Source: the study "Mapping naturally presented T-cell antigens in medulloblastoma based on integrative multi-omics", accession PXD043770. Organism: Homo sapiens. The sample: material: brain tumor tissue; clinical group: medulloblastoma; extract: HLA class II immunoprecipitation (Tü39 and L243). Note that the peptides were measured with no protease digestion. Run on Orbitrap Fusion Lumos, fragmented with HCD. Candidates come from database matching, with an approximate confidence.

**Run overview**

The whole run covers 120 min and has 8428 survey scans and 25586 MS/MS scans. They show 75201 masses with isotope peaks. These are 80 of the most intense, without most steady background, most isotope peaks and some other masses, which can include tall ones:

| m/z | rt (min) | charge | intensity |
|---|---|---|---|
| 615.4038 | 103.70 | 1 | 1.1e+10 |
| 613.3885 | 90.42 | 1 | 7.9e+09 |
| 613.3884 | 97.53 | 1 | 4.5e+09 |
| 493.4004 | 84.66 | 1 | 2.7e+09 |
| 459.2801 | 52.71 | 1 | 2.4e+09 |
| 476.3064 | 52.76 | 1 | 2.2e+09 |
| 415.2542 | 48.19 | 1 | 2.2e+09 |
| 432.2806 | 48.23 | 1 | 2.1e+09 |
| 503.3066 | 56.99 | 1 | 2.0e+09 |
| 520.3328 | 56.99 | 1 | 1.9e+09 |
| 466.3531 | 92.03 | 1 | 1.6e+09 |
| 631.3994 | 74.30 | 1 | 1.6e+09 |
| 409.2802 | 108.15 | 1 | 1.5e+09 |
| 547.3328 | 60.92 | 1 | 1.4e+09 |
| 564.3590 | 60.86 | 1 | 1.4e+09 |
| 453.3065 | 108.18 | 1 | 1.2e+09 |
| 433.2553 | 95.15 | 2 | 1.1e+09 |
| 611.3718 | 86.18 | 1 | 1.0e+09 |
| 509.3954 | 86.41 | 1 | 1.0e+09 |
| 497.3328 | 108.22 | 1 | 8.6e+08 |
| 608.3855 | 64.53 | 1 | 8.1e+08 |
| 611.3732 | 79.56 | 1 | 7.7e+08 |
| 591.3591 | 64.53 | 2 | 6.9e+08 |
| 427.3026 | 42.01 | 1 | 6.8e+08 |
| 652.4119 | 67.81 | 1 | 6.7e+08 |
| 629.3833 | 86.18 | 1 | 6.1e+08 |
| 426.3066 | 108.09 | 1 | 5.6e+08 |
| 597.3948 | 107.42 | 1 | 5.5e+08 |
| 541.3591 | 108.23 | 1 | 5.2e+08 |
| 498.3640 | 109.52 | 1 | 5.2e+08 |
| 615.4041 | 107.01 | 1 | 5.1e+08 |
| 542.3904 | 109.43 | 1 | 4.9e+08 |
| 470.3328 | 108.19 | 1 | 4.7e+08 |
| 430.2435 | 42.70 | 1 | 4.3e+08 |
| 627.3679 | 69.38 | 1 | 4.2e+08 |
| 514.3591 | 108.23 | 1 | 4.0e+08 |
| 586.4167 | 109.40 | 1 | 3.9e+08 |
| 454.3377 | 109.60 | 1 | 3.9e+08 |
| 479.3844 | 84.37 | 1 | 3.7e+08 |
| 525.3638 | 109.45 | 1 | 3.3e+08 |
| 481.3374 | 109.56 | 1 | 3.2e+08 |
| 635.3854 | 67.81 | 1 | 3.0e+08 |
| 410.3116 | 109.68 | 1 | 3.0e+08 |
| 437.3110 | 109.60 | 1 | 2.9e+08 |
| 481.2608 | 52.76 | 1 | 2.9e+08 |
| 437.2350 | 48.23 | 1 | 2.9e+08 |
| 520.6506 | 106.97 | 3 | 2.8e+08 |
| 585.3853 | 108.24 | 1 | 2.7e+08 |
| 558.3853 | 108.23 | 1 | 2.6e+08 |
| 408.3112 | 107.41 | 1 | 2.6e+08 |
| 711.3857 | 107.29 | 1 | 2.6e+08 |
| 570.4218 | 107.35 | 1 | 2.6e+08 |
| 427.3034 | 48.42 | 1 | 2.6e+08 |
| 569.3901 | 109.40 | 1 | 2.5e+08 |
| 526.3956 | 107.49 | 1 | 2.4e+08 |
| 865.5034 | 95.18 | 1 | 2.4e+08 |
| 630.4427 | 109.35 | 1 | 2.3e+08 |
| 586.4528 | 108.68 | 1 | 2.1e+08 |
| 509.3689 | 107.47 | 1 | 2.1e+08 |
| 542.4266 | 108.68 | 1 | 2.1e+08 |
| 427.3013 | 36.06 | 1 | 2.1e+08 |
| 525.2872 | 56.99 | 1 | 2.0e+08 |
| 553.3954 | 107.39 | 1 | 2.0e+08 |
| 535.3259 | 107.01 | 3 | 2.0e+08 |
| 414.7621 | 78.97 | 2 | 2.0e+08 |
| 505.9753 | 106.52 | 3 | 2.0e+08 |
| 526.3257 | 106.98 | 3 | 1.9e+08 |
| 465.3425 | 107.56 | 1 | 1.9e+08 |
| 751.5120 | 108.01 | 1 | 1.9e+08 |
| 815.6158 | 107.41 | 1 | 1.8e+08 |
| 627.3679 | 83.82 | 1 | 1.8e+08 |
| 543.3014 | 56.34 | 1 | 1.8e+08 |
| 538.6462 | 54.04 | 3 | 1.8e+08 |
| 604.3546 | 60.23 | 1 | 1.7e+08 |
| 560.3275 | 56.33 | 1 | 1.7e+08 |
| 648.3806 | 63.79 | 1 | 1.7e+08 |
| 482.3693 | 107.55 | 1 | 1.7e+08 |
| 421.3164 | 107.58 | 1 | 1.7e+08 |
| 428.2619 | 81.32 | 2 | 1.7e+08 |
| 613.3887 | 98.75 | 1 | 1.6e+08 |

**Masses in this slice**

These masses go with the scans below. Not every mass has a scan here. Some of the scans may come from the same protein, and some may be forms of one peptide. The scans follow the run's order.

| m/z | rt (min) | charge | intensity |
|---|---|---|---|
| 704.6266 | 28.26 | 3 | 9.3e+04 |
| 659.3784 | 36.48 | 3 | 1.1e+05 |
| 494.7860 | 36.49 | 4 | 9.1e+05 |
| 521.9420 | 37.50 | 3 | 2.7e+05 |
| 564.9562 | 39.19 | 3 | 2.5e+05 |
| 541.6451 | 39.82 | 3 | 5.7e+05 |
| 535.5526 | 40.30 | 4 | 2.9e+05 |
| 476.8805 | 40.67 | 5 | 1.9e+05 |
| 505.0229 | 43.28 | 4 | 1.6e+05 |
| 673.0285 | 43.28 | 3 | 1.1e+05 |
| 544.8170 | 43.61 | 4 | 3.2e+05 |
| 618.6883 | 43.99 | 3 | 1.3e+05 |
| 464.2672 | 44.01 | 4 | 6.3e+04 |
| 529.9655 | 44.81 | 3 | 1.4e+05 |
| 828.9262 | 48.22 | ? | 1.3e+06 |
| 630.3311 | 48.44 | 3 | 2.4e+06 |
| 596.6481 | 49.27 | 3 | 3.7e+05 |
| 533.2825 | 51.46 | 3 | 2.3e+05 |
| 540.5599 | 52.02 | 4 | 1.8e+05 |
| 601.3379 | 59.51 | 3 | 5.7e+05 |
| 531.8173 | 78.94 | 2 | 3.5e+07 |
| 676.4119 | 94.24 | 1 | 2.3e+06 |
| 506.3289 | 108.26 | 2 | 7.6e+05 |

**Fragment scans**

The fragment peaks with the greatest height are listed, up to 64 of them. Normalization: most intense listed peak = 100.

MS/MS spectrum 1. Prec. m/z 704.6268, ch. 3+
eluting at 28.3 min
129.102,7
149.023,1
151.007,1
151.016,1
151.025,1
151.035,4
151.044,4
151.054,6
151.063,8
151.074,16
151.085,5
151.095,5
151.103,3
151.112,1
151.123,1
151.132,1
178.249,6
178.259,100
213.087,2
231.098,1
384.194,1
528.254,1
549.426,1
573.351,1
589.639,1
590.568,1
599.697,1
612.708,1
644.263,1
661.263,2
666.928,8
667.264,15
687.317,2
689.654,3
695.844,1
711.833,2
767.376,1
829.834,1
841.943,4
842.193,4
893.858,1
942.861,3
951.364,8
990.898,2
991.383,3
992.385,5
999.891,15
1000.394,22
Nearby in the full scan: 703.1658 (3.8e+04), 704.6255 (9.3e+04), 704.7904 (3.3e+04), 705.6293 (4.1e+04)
Peak assignments: none made
Sequences that fit: none found

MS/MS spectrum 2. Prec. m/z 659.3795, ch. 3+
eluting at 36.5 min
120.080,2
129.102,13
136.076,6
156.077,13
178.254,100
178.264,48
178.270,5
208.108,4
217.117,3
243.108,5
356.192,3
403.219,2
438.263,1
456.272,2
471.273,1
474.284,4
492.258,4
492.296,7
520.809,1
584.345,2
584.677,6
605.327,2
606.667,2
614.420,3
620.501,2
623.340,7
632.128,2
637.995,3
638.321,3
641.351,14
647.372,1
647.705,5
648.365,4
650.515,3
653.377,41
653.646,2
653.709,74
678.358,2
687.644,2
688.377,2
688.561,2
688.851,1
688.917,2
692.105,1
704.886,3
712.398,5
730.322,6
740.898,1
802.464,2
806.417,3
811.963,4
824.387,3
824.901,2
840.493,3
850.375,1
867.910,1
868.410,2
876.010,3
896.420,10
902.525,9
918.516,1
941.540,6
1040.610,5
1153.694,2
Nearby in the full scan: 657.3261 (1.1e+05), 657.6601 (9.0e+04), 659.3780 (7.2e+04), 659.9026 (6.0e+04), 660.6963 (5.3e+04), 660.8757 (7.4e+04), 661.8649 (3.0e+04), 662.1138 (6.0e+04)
Peak assignments: 156.08 (y(1)), 208.11 (b(2)-H2O), 243.11 (y(2)), 356.19 (y(3)), 403.22 (b(8)-H2O++), 471.27 (y(8)++), 520.81 (y(9)++), 584.35 (y(16)+++), 653.38 (prec-H2O+++), 653.71 (prec-NH3+++), 678.36 (b(7)-NH3), 712.40 (y(6)), 802.46 (b(15)-NH3++), 806.42 (b(8)-NH3), 811.96 (y(15)++), 840.49 (y(7)), 876.01 (y(16)++), 902.53 (b(17)-NH3++), 918.52 (b(9)-H2O), 941.54 (y(8)), 1040.61 (y(9)), 1153.69 (y(10))
Sequences that fit:
- QPKGGQVQIVTKKIDLSH: 0.99
From: Microtubule-associated protein 2 (MAP2, P11137)

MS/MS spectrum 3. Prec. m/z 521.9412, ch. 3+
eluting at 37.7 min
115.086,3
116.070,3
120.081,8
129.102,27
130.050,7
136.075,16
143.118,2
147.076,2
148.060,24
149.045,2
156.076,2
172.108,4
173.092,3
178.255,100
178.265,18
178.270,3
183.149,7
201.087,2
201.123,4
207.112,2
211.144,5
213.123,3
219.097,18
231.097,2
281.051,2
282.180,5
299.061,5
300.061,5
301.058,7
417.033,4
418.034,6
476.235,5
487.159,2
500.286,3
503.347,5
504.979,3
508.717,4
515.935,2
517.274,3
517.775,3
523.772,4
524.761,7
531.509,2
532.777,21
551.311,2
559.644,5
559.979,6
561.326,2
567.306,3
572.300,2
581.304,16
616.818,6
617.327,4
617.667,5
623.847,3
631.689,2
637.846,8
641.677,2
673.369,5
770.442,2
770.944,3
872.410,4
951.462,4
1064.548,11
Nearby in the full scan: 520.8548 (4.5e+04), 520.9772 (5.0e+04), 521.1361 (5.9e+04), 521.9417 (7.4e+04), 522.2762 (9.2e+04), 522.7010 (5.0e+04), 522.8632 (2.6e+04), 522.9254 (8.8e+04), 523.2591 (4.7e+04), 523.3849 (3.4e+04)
Peak assignments: 130.05 (y(1)-H2O), 148.06 (y(1)), 172.11 (a(2)), 201.09 (y(2)-H2O), 219.10 (y(2)), 282.18 (int ALP), 476.24 (b(9)++), 515.94 (prec-H2O+++), 523.77 (b(10)-H2O++), 532.78 (b(10)++), 572.30 (b(11)-H2O++), 581.30 (b(11)++), 637.85 (b(12)++), 673.37 (b(13)++), 951.46 (b(9)), 1064.55 (b(10))
Sequences that fit:
- AQHKDQTAALPLAAE: 0.90
From: Microtubule-associated protein 2 (MAP2, P11137)

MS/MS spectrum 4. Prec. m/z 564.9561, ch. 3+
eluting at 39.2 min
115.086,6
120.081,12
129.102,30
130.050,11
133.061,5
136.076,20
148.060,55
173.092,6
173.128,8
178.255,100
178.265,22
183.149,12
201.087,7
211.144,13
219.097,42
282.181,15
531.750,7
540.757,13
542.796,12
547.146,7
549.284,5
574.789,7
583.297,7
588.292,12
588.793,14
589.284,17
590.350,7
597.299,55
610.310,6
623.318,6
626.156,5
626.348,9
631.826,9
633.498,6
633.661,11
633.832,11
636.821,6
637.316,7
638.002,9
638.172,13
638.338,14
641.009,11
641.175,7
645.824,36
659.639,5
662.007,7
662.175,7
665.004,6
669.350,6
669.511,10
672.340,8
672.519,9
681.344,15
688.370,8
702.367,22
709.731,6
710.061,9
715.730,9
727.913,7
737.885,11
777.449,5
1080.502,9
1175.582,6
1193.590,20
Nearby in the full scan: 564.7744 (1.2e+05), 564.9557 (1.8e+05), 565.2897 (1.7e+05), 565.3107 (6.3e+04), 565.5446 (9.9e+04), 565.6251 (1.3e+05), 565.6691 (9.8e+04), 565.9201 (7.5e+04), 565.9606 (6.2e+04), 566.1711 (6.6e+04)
Relative to scan 3, this peptide measures about 129.04 Da heavier. Shared peaks include scan 3's y(1) and y(2). Moved by the same mass, divided by the ion's charge: scan 3's b(9) to 1080.50 (b(10) here), b(9)++ to 540.76 (b(10)++ here), b(10) to 1193.59 (b(11) here), b(10)++ to 597.30 (b(11)++ here), b(11)++ to 645.82 (b(12)++ here).
Peak assignments: 130.05 (y(1)-H2O), 148.06 (y(1)), 173.09 (a(2)), 201.09 (b(2)), 219.10 (y(2)), 282.18 (int ALP), 531.75 (b(10)-H2O++), 540.76 (b(10)++), 588.29 (b(11)-H2O++), 588.79 (b(11)-H2O++ isotope), 597.30 (b(11)++), 636.82 (b(12)-H2O++), 637.32 (b(12)-NH3++), 645.82 (b(12)++), 702.37 (b(13)++), 737.89 (b(14)++), 1080.50 (b(10)), 1175.58 (b(11)-H2O), 1193.59 (b(11))
Sequences that fit:
- EAQHKDQTAALPLAAE: 0.90
From: Microtubule-associated protein 2 (MAP2, P11137)

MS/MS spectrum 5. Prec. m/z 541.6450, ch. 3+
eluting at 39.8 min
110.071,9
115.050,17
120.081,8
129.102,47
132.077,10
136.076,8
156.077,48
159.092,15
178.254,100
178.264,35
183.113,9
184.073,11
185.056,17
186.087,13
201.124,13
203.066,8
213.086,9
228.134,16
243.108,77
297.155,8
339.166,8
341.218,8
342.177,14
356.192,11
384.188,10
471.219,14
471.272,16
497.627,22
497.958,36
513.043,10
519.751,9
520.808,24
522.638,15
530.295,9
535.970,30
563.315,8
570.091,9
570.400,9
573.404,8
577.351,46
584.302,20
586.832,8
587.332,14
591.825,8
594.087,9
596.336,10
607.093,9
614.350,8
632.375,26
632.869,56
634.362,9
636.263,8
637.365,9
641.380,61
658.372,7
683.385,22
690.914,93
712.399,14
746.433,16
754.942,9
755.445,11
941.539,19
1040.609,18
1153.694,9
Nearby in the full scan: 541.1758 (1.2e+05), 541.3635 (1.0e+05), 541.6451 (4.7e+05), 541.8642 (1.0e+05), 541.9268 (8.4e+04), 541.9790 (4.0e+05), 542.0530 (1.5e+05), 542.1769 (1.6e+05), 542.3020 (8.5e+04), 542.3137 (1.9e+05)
Relative to scan 2, this peptide measures about 353.20 Da lighter. Recurring here: scan 2's y(1), y(3), y(6), y(8), y(8)++, y(9), y(9)++ and y(10).
Peak assignments: 110.07 (immonium H), 115.05 (b(2)), 156.08 (y(1)), 183.11 (int VT-H2O), 186.09 (int GQ), 201.12 (int VT), 228.13 (int QV), 243.11 (b(3)), 341.22 (int VQI), 342.18 (b(4)), 356.19 (y(3)), 471.22 (y(4)), 471.27 (y(8)++), 520.81 (y(9)++), 522.64 (y(14)+++), 535.97 (prec-NH3+++), 577.35 (y(10)++), 584.30 (y(5)), 632.38 (y(11)-H2O++), 632.87 (y(11)-NH3++), 641.38 (y(11)++), 690.91 (b(13)++), 712.40 (y(6)), 746.43 (y(13)-NH3++), 754.94 (y(13)++), 755.45 (y(13)++ isotope), 941.54 (y(8)), 1040.61 (y(9)), 1153.69 (y(10))
Sequences that fit:
- GGQVQIVTKKIDLSH: 0.99
From: Microtubule-associated protein 2 (MAP2, P11137)

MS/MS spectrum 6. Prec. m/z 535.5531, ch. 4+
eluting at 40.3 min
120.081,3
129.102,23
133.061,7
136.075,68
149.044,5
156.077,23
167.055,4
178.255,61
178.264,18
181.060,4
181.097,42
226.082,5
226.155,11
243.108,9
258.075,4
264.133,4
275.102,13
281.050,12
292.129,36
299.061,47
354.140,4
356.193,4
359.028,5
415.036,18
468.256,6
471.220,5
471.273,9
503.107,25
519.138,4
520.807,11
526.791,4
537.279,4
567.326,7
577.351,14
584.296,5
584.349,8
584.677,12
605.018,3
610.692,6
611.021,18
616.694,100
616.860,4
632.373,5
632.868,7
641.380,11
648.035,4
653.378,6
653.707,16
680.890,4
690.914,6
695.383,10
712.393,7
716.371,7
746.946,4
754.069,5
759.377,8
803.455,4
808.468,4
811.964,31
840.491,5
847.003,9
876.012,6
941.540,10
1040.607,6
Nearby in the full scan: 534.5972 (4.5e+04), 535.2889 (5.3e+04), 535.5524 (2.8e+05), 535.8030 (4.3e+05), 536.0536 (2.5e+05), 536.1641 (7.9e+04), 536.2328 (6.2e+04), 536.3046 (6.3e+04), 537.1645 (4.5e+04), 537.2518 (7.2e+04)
Relative to scan 2, the neutral mass is about 163.07 Da heavier. Shared peaks include scan 2's y(7), y(8), y(8)++, y(9), y(9)++, y(15)++, y(16)++ and y(16)+++.
Peak assignments: 136.08 (immonium Y), 156.08 (y(1)), 226.16 (int PK), 243.11 (y(2)), 264.13 (a(2)), 275.10 (b(2)-NH3), 292.13 (b(2)), 356.19 (y(3)), 468.26 (int PKGGQ), 471.22 (y(4)), 471.27 (y(8)++), 520.81 (y(9)++), 567.33 (int PKGGQV), 577.35 (y(10)++), 584.35 (y(16)+++), 616.69 (y(17)+++), 632.37 (y(11)-H2O++), 632.87 (y(11)-NH3++), 641.38 (y(11)++), 690.91 (y(12)++), 712.39 (y(6)), 759.38 (b(7)), 803.46 (y(15)-NH3++), 811.96 (y(15)++), 840.49 (y(7)), 876.01 (y(16)++), 941.54 (y(8)), 1040.61 (y(9))
Sequences that fit:
- YQPKGGQVQIVTKKIDLSH: 0.99
From: Microtubule-associated protein 2 (MAP2, P11137)

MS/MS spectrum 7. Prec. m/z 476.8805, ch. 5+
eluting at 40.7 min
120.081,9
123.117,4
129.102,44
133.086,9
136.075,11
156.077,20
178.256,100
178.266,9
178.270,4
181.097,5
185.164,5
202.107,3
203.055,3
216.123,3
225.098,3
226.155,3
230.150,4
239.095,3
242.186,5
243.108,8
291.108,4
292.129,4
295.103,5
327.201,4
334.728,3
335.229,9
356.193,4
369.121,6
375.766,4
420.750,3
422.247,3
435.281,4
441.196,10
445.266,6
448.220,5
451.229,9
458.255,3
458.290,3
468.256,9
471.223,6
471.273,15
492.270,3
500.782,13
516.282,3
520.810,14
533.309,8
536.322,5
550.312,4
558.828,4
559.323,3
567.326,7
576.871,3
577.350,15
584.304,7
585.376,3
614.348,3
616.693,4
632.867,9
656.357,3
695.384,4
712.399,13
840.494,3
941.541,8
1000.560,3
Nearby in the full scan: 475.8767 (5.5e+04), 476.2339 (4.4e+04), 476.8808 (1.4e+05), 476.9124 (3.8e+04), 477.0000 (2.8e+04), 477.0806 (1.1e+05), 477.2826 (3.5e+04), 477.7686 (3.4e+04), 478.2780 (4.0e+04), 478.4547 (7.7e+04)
Against scan 6, the neutral mass is about 241.18 Da heavier. The peaks in common include scan 6's y(4), y(6), y(7), y(8), y(8)++, y(9)++, y(10)++ and y(17)+++. Shifted by that mass: scan 6's b(2) to 533.31 (b(4) here), b(7) to 1000.56 (b(9) here).
Peak assignments: 136.08 (immonium Y), 156.08 (y(1)), 225.10 (y(2)-H2O), 242.19 (b(2)), 243.11 (y(2)), 356.19 (y(3)), 420.75 (y(7)++), 468.26 (int PKGGQ), 471.22 (y(4)), 471.27 (y(8)++), 492.27 (b(9)-NH3++), 500.78 (b(9)++), 516.28 (b(4)-NH3), 520.81 (y(9)++), 533.31 (b(4)), 550.31 (b(10)++), 567.33 (int PKGGQV), 577.35 (y(10)++), 584.30 (y(5)), 614.35 (b(11)++), 616.69 (y(17)+++), 632.87 (y(11)-NH3++), 712.40 (y(6)), 840.49 (y(7)), 941.54 (y(8)), 1000.56 (b(9))
Sequences that fit:
- IKYQPKGGQVQIVTKKIDLSH: 0.98
From: Microtubule-associated protein 2 (MAP2, P11137)

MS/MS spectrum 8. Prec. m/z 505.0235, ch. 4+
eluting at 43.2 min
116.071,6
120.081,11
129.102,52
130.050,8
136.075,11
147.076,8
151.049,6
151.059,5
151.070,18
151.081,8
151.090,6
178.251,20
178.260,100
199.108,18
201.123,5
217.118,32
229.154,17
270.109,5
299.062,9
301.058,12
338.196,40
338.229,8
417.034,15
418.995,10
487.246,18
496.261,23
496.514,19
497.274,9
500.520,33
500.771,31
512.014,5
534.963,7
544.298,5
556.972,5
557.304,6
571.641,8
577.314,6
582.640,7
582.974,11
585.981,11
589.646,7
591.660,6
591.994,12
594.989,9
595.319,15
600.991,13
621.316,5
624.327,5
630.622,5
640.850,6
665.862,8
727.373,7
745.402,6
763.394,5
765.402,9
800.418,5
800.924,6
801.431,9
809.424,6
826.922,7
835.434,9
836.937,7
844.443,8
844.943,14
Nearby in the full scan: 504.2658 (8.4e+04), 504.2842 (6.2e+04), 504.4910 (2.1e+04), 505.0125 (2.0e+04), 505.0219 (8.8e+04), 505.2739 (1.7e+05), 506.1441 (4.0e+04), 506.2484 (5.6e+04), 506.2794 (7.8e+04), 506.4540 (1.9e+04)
Peak assignments: 136.08 (immonium Y), 199.11 (y(2)-H2O), 217.12 (y(2)), 270.11 (int GPD), 497.27 (b(5)), 500.52 (prec-H2O++++), 500.77 (prec-NH3++++), 544.30 (b(10)++), 557.30 (y(11)-NH3++), 577.31 (b(16)+++), 600.99 (b(17)+++), 665.86 (b(12)++), 765.40 (b(14)++), 801.43 (y(15)-H2O++)
Sequences that fit:
- KGPDVAYRVTKDAQLSAPT: 0.90
From: Collagen alpha-1(V) chain (COL5A1, P20908)

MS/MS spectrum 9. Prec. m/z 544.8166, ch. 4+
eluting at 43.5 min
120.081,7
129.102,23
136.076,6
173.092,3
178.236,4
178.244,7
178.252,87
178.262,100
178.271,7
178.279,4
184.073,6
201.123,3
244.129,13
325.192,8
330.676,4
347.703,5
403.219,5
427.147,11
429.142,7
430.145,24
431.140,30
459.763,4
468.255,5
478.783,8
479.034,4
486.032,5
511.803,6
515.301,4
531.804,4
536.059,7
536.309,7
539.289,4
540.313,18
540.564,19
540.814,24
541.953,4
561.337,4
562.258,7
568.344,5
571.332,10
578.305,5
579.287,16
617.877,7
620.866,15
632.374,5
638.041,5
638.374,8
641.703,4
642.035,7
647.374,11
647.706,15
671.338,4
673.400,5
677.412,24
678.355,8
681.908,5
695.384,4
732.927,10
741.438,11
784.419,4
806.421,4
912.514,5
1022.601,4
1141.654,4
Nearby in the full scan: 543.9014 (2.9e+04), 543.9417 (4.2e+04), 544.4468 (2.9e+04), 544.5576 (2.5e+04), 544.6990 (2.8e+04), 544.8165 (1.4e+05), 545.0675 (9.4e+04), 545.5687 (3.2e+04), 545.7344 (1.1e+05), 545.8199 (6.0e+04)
Relative to scan 2, this peptide measures about 200.12 Da heavier. Shifted by that mass, divided by the ion's charge: scan 2's y(6) to 912.51 (y(8) here), y(8) to 1141.65 (y(10) here), y(8)++ to 571.33 (y(10)++ here), y(9)++ to 620.87 (y(11)++ here).
Peak assignments: 201.12 (y(2)-H2O), 403.22 (b(8)-H2O++), 459.76 (b(9)-H2O++), 468.26 (b(5)), 511.80 (y(9)-H2O++), 540.31 (prec-H2O++++), 540.56 (prec-NH3++++), 540.81 (prec-NH3++++ isotope), 571.33 (y(10)++), 578.31 (b(6)-H2O), 579.29 (b(6)-NH3), 620.87 (y(11)++), 671.34 (y(6)), 677.41 (y(12)++), 678.36 (b(7)-NH3), 695.38 (b(7)), 732.93 (y(13)-NH3++), 741.44 (y(13)++), 784.42 (y(7)), 806.42 (b(8)-NH3), 912.51 (y(8)), 1022.60 (y(9)-H2O), 1141.65 (y(10))
Sequences that fit:
- QPKGGQVQIVTKKIDLSHVT: 0.90
From: Microtubule-associated protein 2 (MAP2, P11137)

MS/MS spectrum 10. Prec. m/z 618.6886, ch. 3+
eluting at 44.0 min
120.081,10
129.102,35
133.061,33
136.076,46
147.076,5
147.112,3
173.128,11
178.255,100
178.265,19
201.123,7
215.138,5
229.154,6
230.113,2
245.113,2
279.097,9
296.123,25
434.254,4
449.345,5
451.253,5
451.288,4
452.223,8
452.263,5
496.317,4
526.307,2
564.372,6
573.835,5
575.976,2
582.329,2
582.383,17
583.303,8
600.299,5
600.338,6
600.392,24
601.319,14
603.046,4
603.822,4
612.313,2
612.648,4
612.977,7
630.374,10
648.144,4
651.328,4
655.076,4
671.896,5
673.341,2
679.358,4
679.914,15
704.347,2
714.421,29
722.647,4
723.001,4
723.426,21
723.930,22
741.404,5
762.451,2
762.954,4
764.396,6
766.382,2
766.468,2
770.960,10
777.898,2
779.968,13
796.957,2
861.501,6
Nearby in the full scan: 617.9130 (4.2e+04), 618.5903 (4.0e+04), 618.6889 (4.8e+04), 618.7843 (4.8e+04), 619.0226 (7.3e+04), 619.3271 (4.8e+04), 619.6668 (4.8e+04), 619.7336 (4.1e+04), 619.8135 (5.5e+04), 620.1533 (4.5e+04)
Peak assignments: 120.08 (immonium F), 133.06 (y(1)), 136.08 (immonium Y), 173.13 (a(2)), 201.12 (b(2)), 279.10 (y(2)-NH3), 296.12 (y(2)), 573.84 (b(11)++), 630.37 (b(12)++), 679.91 (b(13)++), 714.42 (b(14)-H2O++), 723.43 (b(14)++), 723.93 (b(14)++ isotope), 770.96 (b(15)-H2O++), 779.97 (b(15)++), 861.50 (b(16)++)
Sequences that fit:
- TVKAKKGSQAFLVSIYN: 0.90
From: Collagen alpha-1(V) chain (COL5A1, P20908)

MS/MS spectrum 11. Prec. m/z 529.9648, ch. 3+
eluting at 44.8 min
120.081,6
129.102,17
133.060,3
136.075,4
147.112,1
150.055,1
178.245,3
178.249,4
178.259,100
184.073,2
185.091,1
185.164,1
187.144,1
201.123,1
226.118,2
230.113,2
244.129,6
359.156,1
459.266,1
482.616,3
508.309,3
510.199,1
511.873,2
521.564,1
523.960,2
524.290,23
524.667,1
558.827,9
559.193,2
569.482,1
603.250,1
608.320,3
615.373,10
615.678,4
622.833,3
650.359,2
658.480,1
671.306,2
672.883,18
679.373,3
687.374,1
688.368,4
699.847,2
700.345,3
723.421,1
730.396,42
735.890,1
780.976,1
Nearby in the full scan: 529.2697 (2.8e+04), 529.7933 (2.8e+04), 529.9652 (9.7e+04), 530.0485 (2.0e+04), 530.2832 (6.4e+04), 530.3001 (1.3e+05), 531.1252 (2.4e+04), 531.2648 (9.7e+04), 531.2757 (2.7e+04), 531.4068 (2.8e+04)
Peak assignments: 226.12 (b(2)-H2O), 244.13 (b(2)), 359.16 (b(3)), 459.27 (y(5)), 508.31 (y(10)++), 523.96 (prec-H2O+++), 524.29 (prec-NH3+++), 558.83 (y(11)++), 615.37 (y(12)++), 672.88 (y(13)++), 730.40 (y(14)++)
Sequences that fit:
- KDDLTLSRSLGLGGR: 0.99
From: Microtubule-associated protein 2 (MAP2, P11137)

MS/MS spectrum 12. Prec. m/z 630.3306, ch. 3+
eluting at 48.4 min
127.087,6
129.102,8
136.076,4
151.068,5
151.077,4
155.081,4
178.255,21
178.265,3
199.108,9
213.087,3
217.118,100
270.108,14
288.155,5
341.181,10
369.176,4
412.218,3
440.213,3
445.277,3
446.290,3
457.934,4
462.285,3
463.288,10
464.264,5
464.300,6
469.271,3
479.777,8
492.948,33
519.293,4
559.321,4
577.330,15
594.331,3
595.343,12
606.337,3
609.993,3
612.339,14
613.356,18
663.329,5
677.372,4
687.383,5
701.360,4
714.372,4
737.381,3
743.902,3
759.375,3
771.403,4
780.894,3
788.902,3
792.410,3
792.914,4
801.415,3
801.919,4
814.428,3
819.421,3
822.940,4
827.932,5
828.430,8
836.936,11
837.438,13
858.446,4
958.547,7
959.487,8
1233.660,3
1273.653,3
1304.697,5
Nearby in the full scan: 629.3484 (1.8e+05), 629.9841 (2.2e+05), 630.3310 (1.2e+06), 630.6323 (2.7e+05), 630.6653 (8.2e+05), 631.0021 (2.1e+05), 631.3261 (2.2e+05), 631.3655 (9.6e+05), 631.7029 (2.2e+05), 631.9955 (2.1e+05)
Compared with scan 8, the neutral mass is about 128.09 Da lighter. The peaks in common include scan 8's y(2). Shifted by that mass, divided by the ion's charge: that scan's b(5) to 369.18 (b(4) here), b(14)++ to 701.36 (b(13)++ here).
Peak assignments: 127.09 (a(2)), 136.08 (immonium Y), 155.08 (b(2)), 199.11 (y(2)-H2O), 213.09 (int PD), 217.12 (y(2)), 270.11 (b(3)), 288.16 (y(3)), 341.18 (a(4)), 369.18 (b(4)), 412.22 (a(5)), 440.21 (b(5)), 701.36 (b(13)++), 759.38 (b(7)), 792.41 (b(15)-H2O++), 792.91 (b(15)-H2O++ isotope), 801.42 (b(15)++), 801.92 (y(15)-NH3++), 827.93 (b(16)-H2O++), 828.43 (b(16)-H2O++ isotope), 836.94 (b(16)++), 837.44 (b(16)++ isotope), 858.45 (b(8)), 959.49 (b(9)), 1273.65 (b(12))
Sequences that fit:
- GPDVAYRVTKDAQLSAPT: 0.99
From: Collagen alpha-1(V) chain (COL5A1, P20908)

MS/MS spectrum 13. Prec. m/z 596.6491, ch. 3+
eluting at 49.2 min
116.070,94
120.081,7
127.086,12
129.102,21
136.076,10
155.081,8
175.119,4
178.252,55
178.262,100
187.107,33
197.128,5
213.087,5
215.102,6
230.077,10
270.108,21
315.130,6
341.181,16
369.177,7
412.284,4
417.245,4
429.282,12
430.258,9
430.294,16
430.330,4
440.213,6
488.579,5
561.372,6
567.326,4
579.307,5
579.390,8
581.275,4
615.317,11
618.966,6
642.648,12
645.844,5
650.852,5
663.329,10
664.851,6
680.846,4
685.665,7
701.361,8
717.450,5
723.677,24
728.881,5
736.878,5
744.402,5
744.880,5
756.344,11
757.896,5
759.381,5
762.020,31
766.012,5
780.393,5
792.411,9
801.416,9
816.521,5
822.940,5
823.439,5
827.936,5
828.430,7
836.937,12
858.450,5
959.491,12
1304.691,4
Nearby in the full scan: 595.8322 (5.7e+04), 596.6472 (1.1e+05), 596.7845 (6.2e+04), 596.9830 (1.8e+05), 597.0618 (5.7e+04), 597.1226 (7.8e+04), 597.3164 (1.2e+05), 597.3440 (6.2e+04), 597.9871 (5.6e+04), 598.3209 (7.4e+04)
Against scan 12, the neutral mass is about 101.04 Da lighter. Recurring here: scan 12's b(4), b(5), b(7), b(8), b(9), b(13)++, b(15)++ and b(16)++. Shifted by that mass: that scan's y(2) to 116.07 (y(1) here), y(3) to 187.11 (y(2) here).
Peak assignments: 116.07 (y(1)), 127.09 (a(2)), 136.08 (immonium Y), 155.08 (b(2)), 187.11 (y(2)), 270.11 (b(3)), 315.13 (int DAQ), 341.18 (a(4)), 369.18 (b(4)), 440.21 (b(5)), 701.36 (b(13)++), 757.90 (b(14)++), 759.38 (b(7)), 792.41 (b(15)-H2O++), 801.42 (b(15)++), 827.94 (b(16)-H2O++), 828.43 (b(16)-NH3++), 836.94 (b(16)++), 858.45 (b(8)), 959.49 (b(9))
Sequences that fit:
- GPDVAYRVTKDAQLSAP: 0.99
From: Collagen alpha-1(V) chain (COL5A1, P20908)

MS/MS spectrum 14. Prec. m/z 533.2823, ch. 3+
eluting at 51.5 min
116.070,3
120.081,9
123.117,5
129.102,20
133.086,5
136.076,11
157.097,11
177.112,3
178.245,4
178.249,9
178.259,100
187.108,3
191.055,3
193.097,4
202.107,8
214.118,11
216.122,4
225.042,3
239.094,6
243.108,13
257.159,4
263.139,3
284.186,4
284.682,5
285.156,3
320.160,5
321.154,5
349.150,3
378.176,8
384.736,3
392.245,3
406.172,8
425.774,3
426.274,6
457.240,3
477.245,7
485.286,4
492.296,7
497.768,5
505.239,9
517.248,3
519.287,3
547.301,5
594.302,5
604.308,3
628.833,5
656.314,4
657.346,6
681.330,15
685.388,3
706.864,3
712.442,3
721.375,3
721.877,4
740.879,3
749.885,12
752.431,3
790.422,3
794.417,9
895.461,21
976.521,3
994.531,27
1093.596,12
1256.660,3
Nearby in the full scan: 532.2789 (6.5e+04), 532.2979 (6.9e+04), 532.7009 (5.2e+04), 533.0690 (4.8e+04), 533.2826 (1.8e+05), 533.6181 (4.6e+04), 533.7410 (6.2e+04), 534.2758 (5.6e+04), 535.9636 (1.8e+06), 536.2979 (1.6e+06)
Peak assignments: 129.10 (a(2)), 136.08 (immonium Y), 157.10 (b(2)), 214.12 (b(3)), 243.11 (y(2)), 257.16 (a(4)), 263.14 (int YV), 285.16 (b(4)), 320.16 (int GYV), 349.15 (int GAGY), 457.24 (y(4)), 477.25 (a(6)), 497.77 (y(9)++), 505.24 (b(6)), 547.30 (y(10)++), 594.30 (y(5)), 604.31 (b(7)), 628.83 (y(11)++), 657.35 (y(12)++), 681.33 (y(6)), 721.38 (y(14)++), 721.88 (y(14)++ isotope), 740.88 (y(15)-H2O++), 749.89 (y(15)++), 794.42 (y(7)), 895.46 (y(8)), 976.52 (y(9)-H2O), 994.53 (y(9)), 1093.60 (y(10)), 1256.66 (y(11))
Sequences that fit:
- VGGAGYVVTISHTIHS: 0.99
From: VWFA and cache domain-containing protein 1 (CACHD1, Q5VU97)

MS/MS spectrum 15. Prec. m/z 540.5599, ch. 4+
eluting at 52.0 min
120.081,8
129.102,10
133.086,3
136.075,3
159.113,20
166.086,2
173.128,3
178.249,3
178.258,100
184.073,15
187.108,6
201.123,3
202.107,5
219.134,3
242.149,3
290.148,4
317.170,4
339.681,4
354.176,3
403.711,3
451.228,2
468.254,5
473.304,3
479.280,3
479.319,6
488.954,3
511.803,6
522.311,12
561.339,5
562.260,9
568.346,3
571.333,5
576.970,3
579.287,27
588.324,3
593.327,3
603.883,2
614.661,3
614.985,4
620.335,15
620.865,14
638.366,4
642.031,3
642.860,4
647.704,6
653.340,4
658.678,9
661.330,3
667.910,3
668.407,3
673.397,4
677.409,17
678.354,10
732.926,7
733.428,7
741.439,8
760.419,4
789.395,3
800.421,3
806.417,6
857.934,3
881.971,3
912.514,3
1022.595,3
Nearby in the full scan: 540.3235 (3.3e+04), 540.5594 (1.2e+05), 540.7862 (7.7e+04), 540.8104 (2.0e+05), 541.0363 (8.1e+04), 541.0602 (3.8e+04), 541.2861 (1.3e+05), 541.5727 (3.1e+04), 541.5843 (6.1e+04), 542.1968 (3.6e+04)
Against scan 9, this peptide measures about 17.03 Da lighter. The peaks in common include scan 9's y(8), y(10)++, y(11)++, y(12)++ and y(13)++. Moved by the same mass: scan 9's b(5) to 451.23, b(7) to 678.35.
Peak assignments: 201.12 (y(2)-H2O), 219.13 (y(2)), 290.15 (b(6)++), 339.68 (b(7)++), 403.71 (b(8)++), 451.23 (b(5)), 468.25 (int PKGGQ), 511.80 (y(9)-H2O++), 562.26 (b(6)-NH3), 571.33 (y(10)++), 579.29 (b(6)), 620.87 (y(11)++), 647.70 (b(18)+++), 661.33 (b(7)-NH3), 668.41 (y(12)-H2O++), 677.41 (y(12)++), 678.35 (b(7)), 732.93 (y(13)-NH3++), 733.43 (y(13)-NH3++ isotope), 741.44 (y(13)++), 789.40 (b(8)-NH3), 806.42 (b(8)), 912.51 (y(8)), 1022.60 (y(9)-H2O)
Sequences that fit:
- [Gln->pyro-Glu]-QPKGGQVQIVTKKIDLSHVT: 0.90
From: Microtubule-associated protein 2 (MAP2, P11137)

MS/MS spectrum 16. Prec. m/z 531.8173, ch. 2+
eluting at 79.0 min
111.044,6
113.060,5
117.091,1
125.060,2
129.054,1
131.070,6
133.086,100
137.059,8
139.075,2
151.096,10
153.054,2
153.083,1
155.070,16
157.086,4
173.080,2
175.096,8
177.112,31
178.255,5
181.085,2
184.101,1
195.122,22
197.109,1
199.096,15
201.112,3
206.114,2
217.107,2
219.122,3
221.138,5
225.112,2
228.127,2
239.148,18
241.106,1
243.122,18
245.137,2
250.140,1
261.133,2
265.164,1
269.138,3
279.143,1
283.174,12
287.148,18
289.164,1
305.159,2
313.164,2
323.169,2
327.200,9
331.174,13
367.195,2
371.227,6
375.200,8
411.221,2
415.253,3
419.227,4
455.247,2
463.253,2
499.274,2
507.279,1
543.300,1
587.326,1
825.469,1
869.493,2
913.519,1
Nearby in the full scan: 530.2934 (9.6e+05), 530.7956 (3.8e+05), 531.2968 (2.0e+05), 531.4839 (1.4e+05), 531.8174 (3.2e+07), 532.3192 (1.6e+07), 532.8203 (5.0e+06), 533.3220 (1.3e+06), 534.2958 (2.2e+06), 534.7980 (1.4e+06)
Peak assignments: none made
Sequences that fit: none found

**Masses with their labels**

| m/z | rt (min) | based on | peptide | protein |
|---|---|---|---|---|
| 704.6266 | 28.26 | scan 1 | unknown | - |
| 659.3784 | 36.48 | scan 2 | QPKGGQVQIVTKKIDLSH | MAP2 |
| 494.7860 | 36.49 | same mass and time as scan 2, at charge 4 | QPKGGQVQIVTKKIDLSH | MAP2 |
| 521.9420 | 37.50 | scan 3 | AQHKDQTAALPLAAE | MAP2 |
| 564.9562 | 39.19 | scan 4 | EAQHKDQTAALPLAAE | MAP2 |
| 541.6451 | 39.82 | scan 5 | GGQVQIVTKKIDLSH | MAP2 |
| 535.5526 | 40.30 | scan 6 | YQPKGGQVQIVTKKIDLSH | MAP2 |
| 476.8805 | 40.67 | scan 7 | IKYQPKGGQVQIVTKKIDLSH | MAP2 |
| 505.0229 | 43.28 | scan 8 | KGPDVAYRVTKDAQLSAPT | COL5A1 |
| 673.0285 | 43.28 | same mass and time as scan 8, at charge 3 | KGPDVAYRVTKDAQLSAPT | COL5A1 |
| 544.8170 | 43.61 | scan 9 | QPKGGQVQIVTKKIDLSHVT | MAP2 |
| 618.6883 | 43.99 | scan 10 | TVKAKKGSQAFLVSIYN | COL5A1 |
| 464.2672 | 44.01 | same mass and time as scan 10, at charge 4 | TVKAKKGSQAFLVSIYN | COL5A1 |
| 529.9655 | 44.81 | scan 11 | KDDLTLSRSLGLGGR | MAP2 |
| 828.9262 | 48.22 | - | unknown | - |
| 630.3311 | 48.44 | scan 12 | GPDVAYRVTKDAQLSAPT | COL5A1 |
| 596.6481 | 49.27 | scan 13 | GPDVAYRVTKDAQLSAP | COL5A1 |
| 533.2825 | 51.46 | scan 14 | VGGAGYVVTISHTIHS | CACHD1 |
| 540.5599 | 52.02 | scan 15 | [Gln->pyro-Glu]-QPKGGQVQIVTKKIDLSHVT | MAP2 |
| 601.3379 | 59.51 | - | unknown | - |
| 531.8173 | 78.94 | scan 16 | likely an ethoxylated polymer, one of a series 44.026 Da apart in neutral mass | - |
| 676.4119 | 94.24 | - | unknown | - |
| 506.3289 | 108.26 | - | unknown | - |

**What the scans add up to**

- Scans 2, 3, 4, 5, 6, 7, 9, 11 and 15: 8 peptides of Microtubule-associated protein 2 (MAP2, P11137). These scans cover residues 113-128, 678-692 and 1683-1705 of its 1827 residues.
- Scans 8, 10, 12 and 13: 4 peptides of Collagen alpha-1(V) chain (COL5A1, P20908). These scans cover residues 69-87 and 105-121 of its 1838 residues.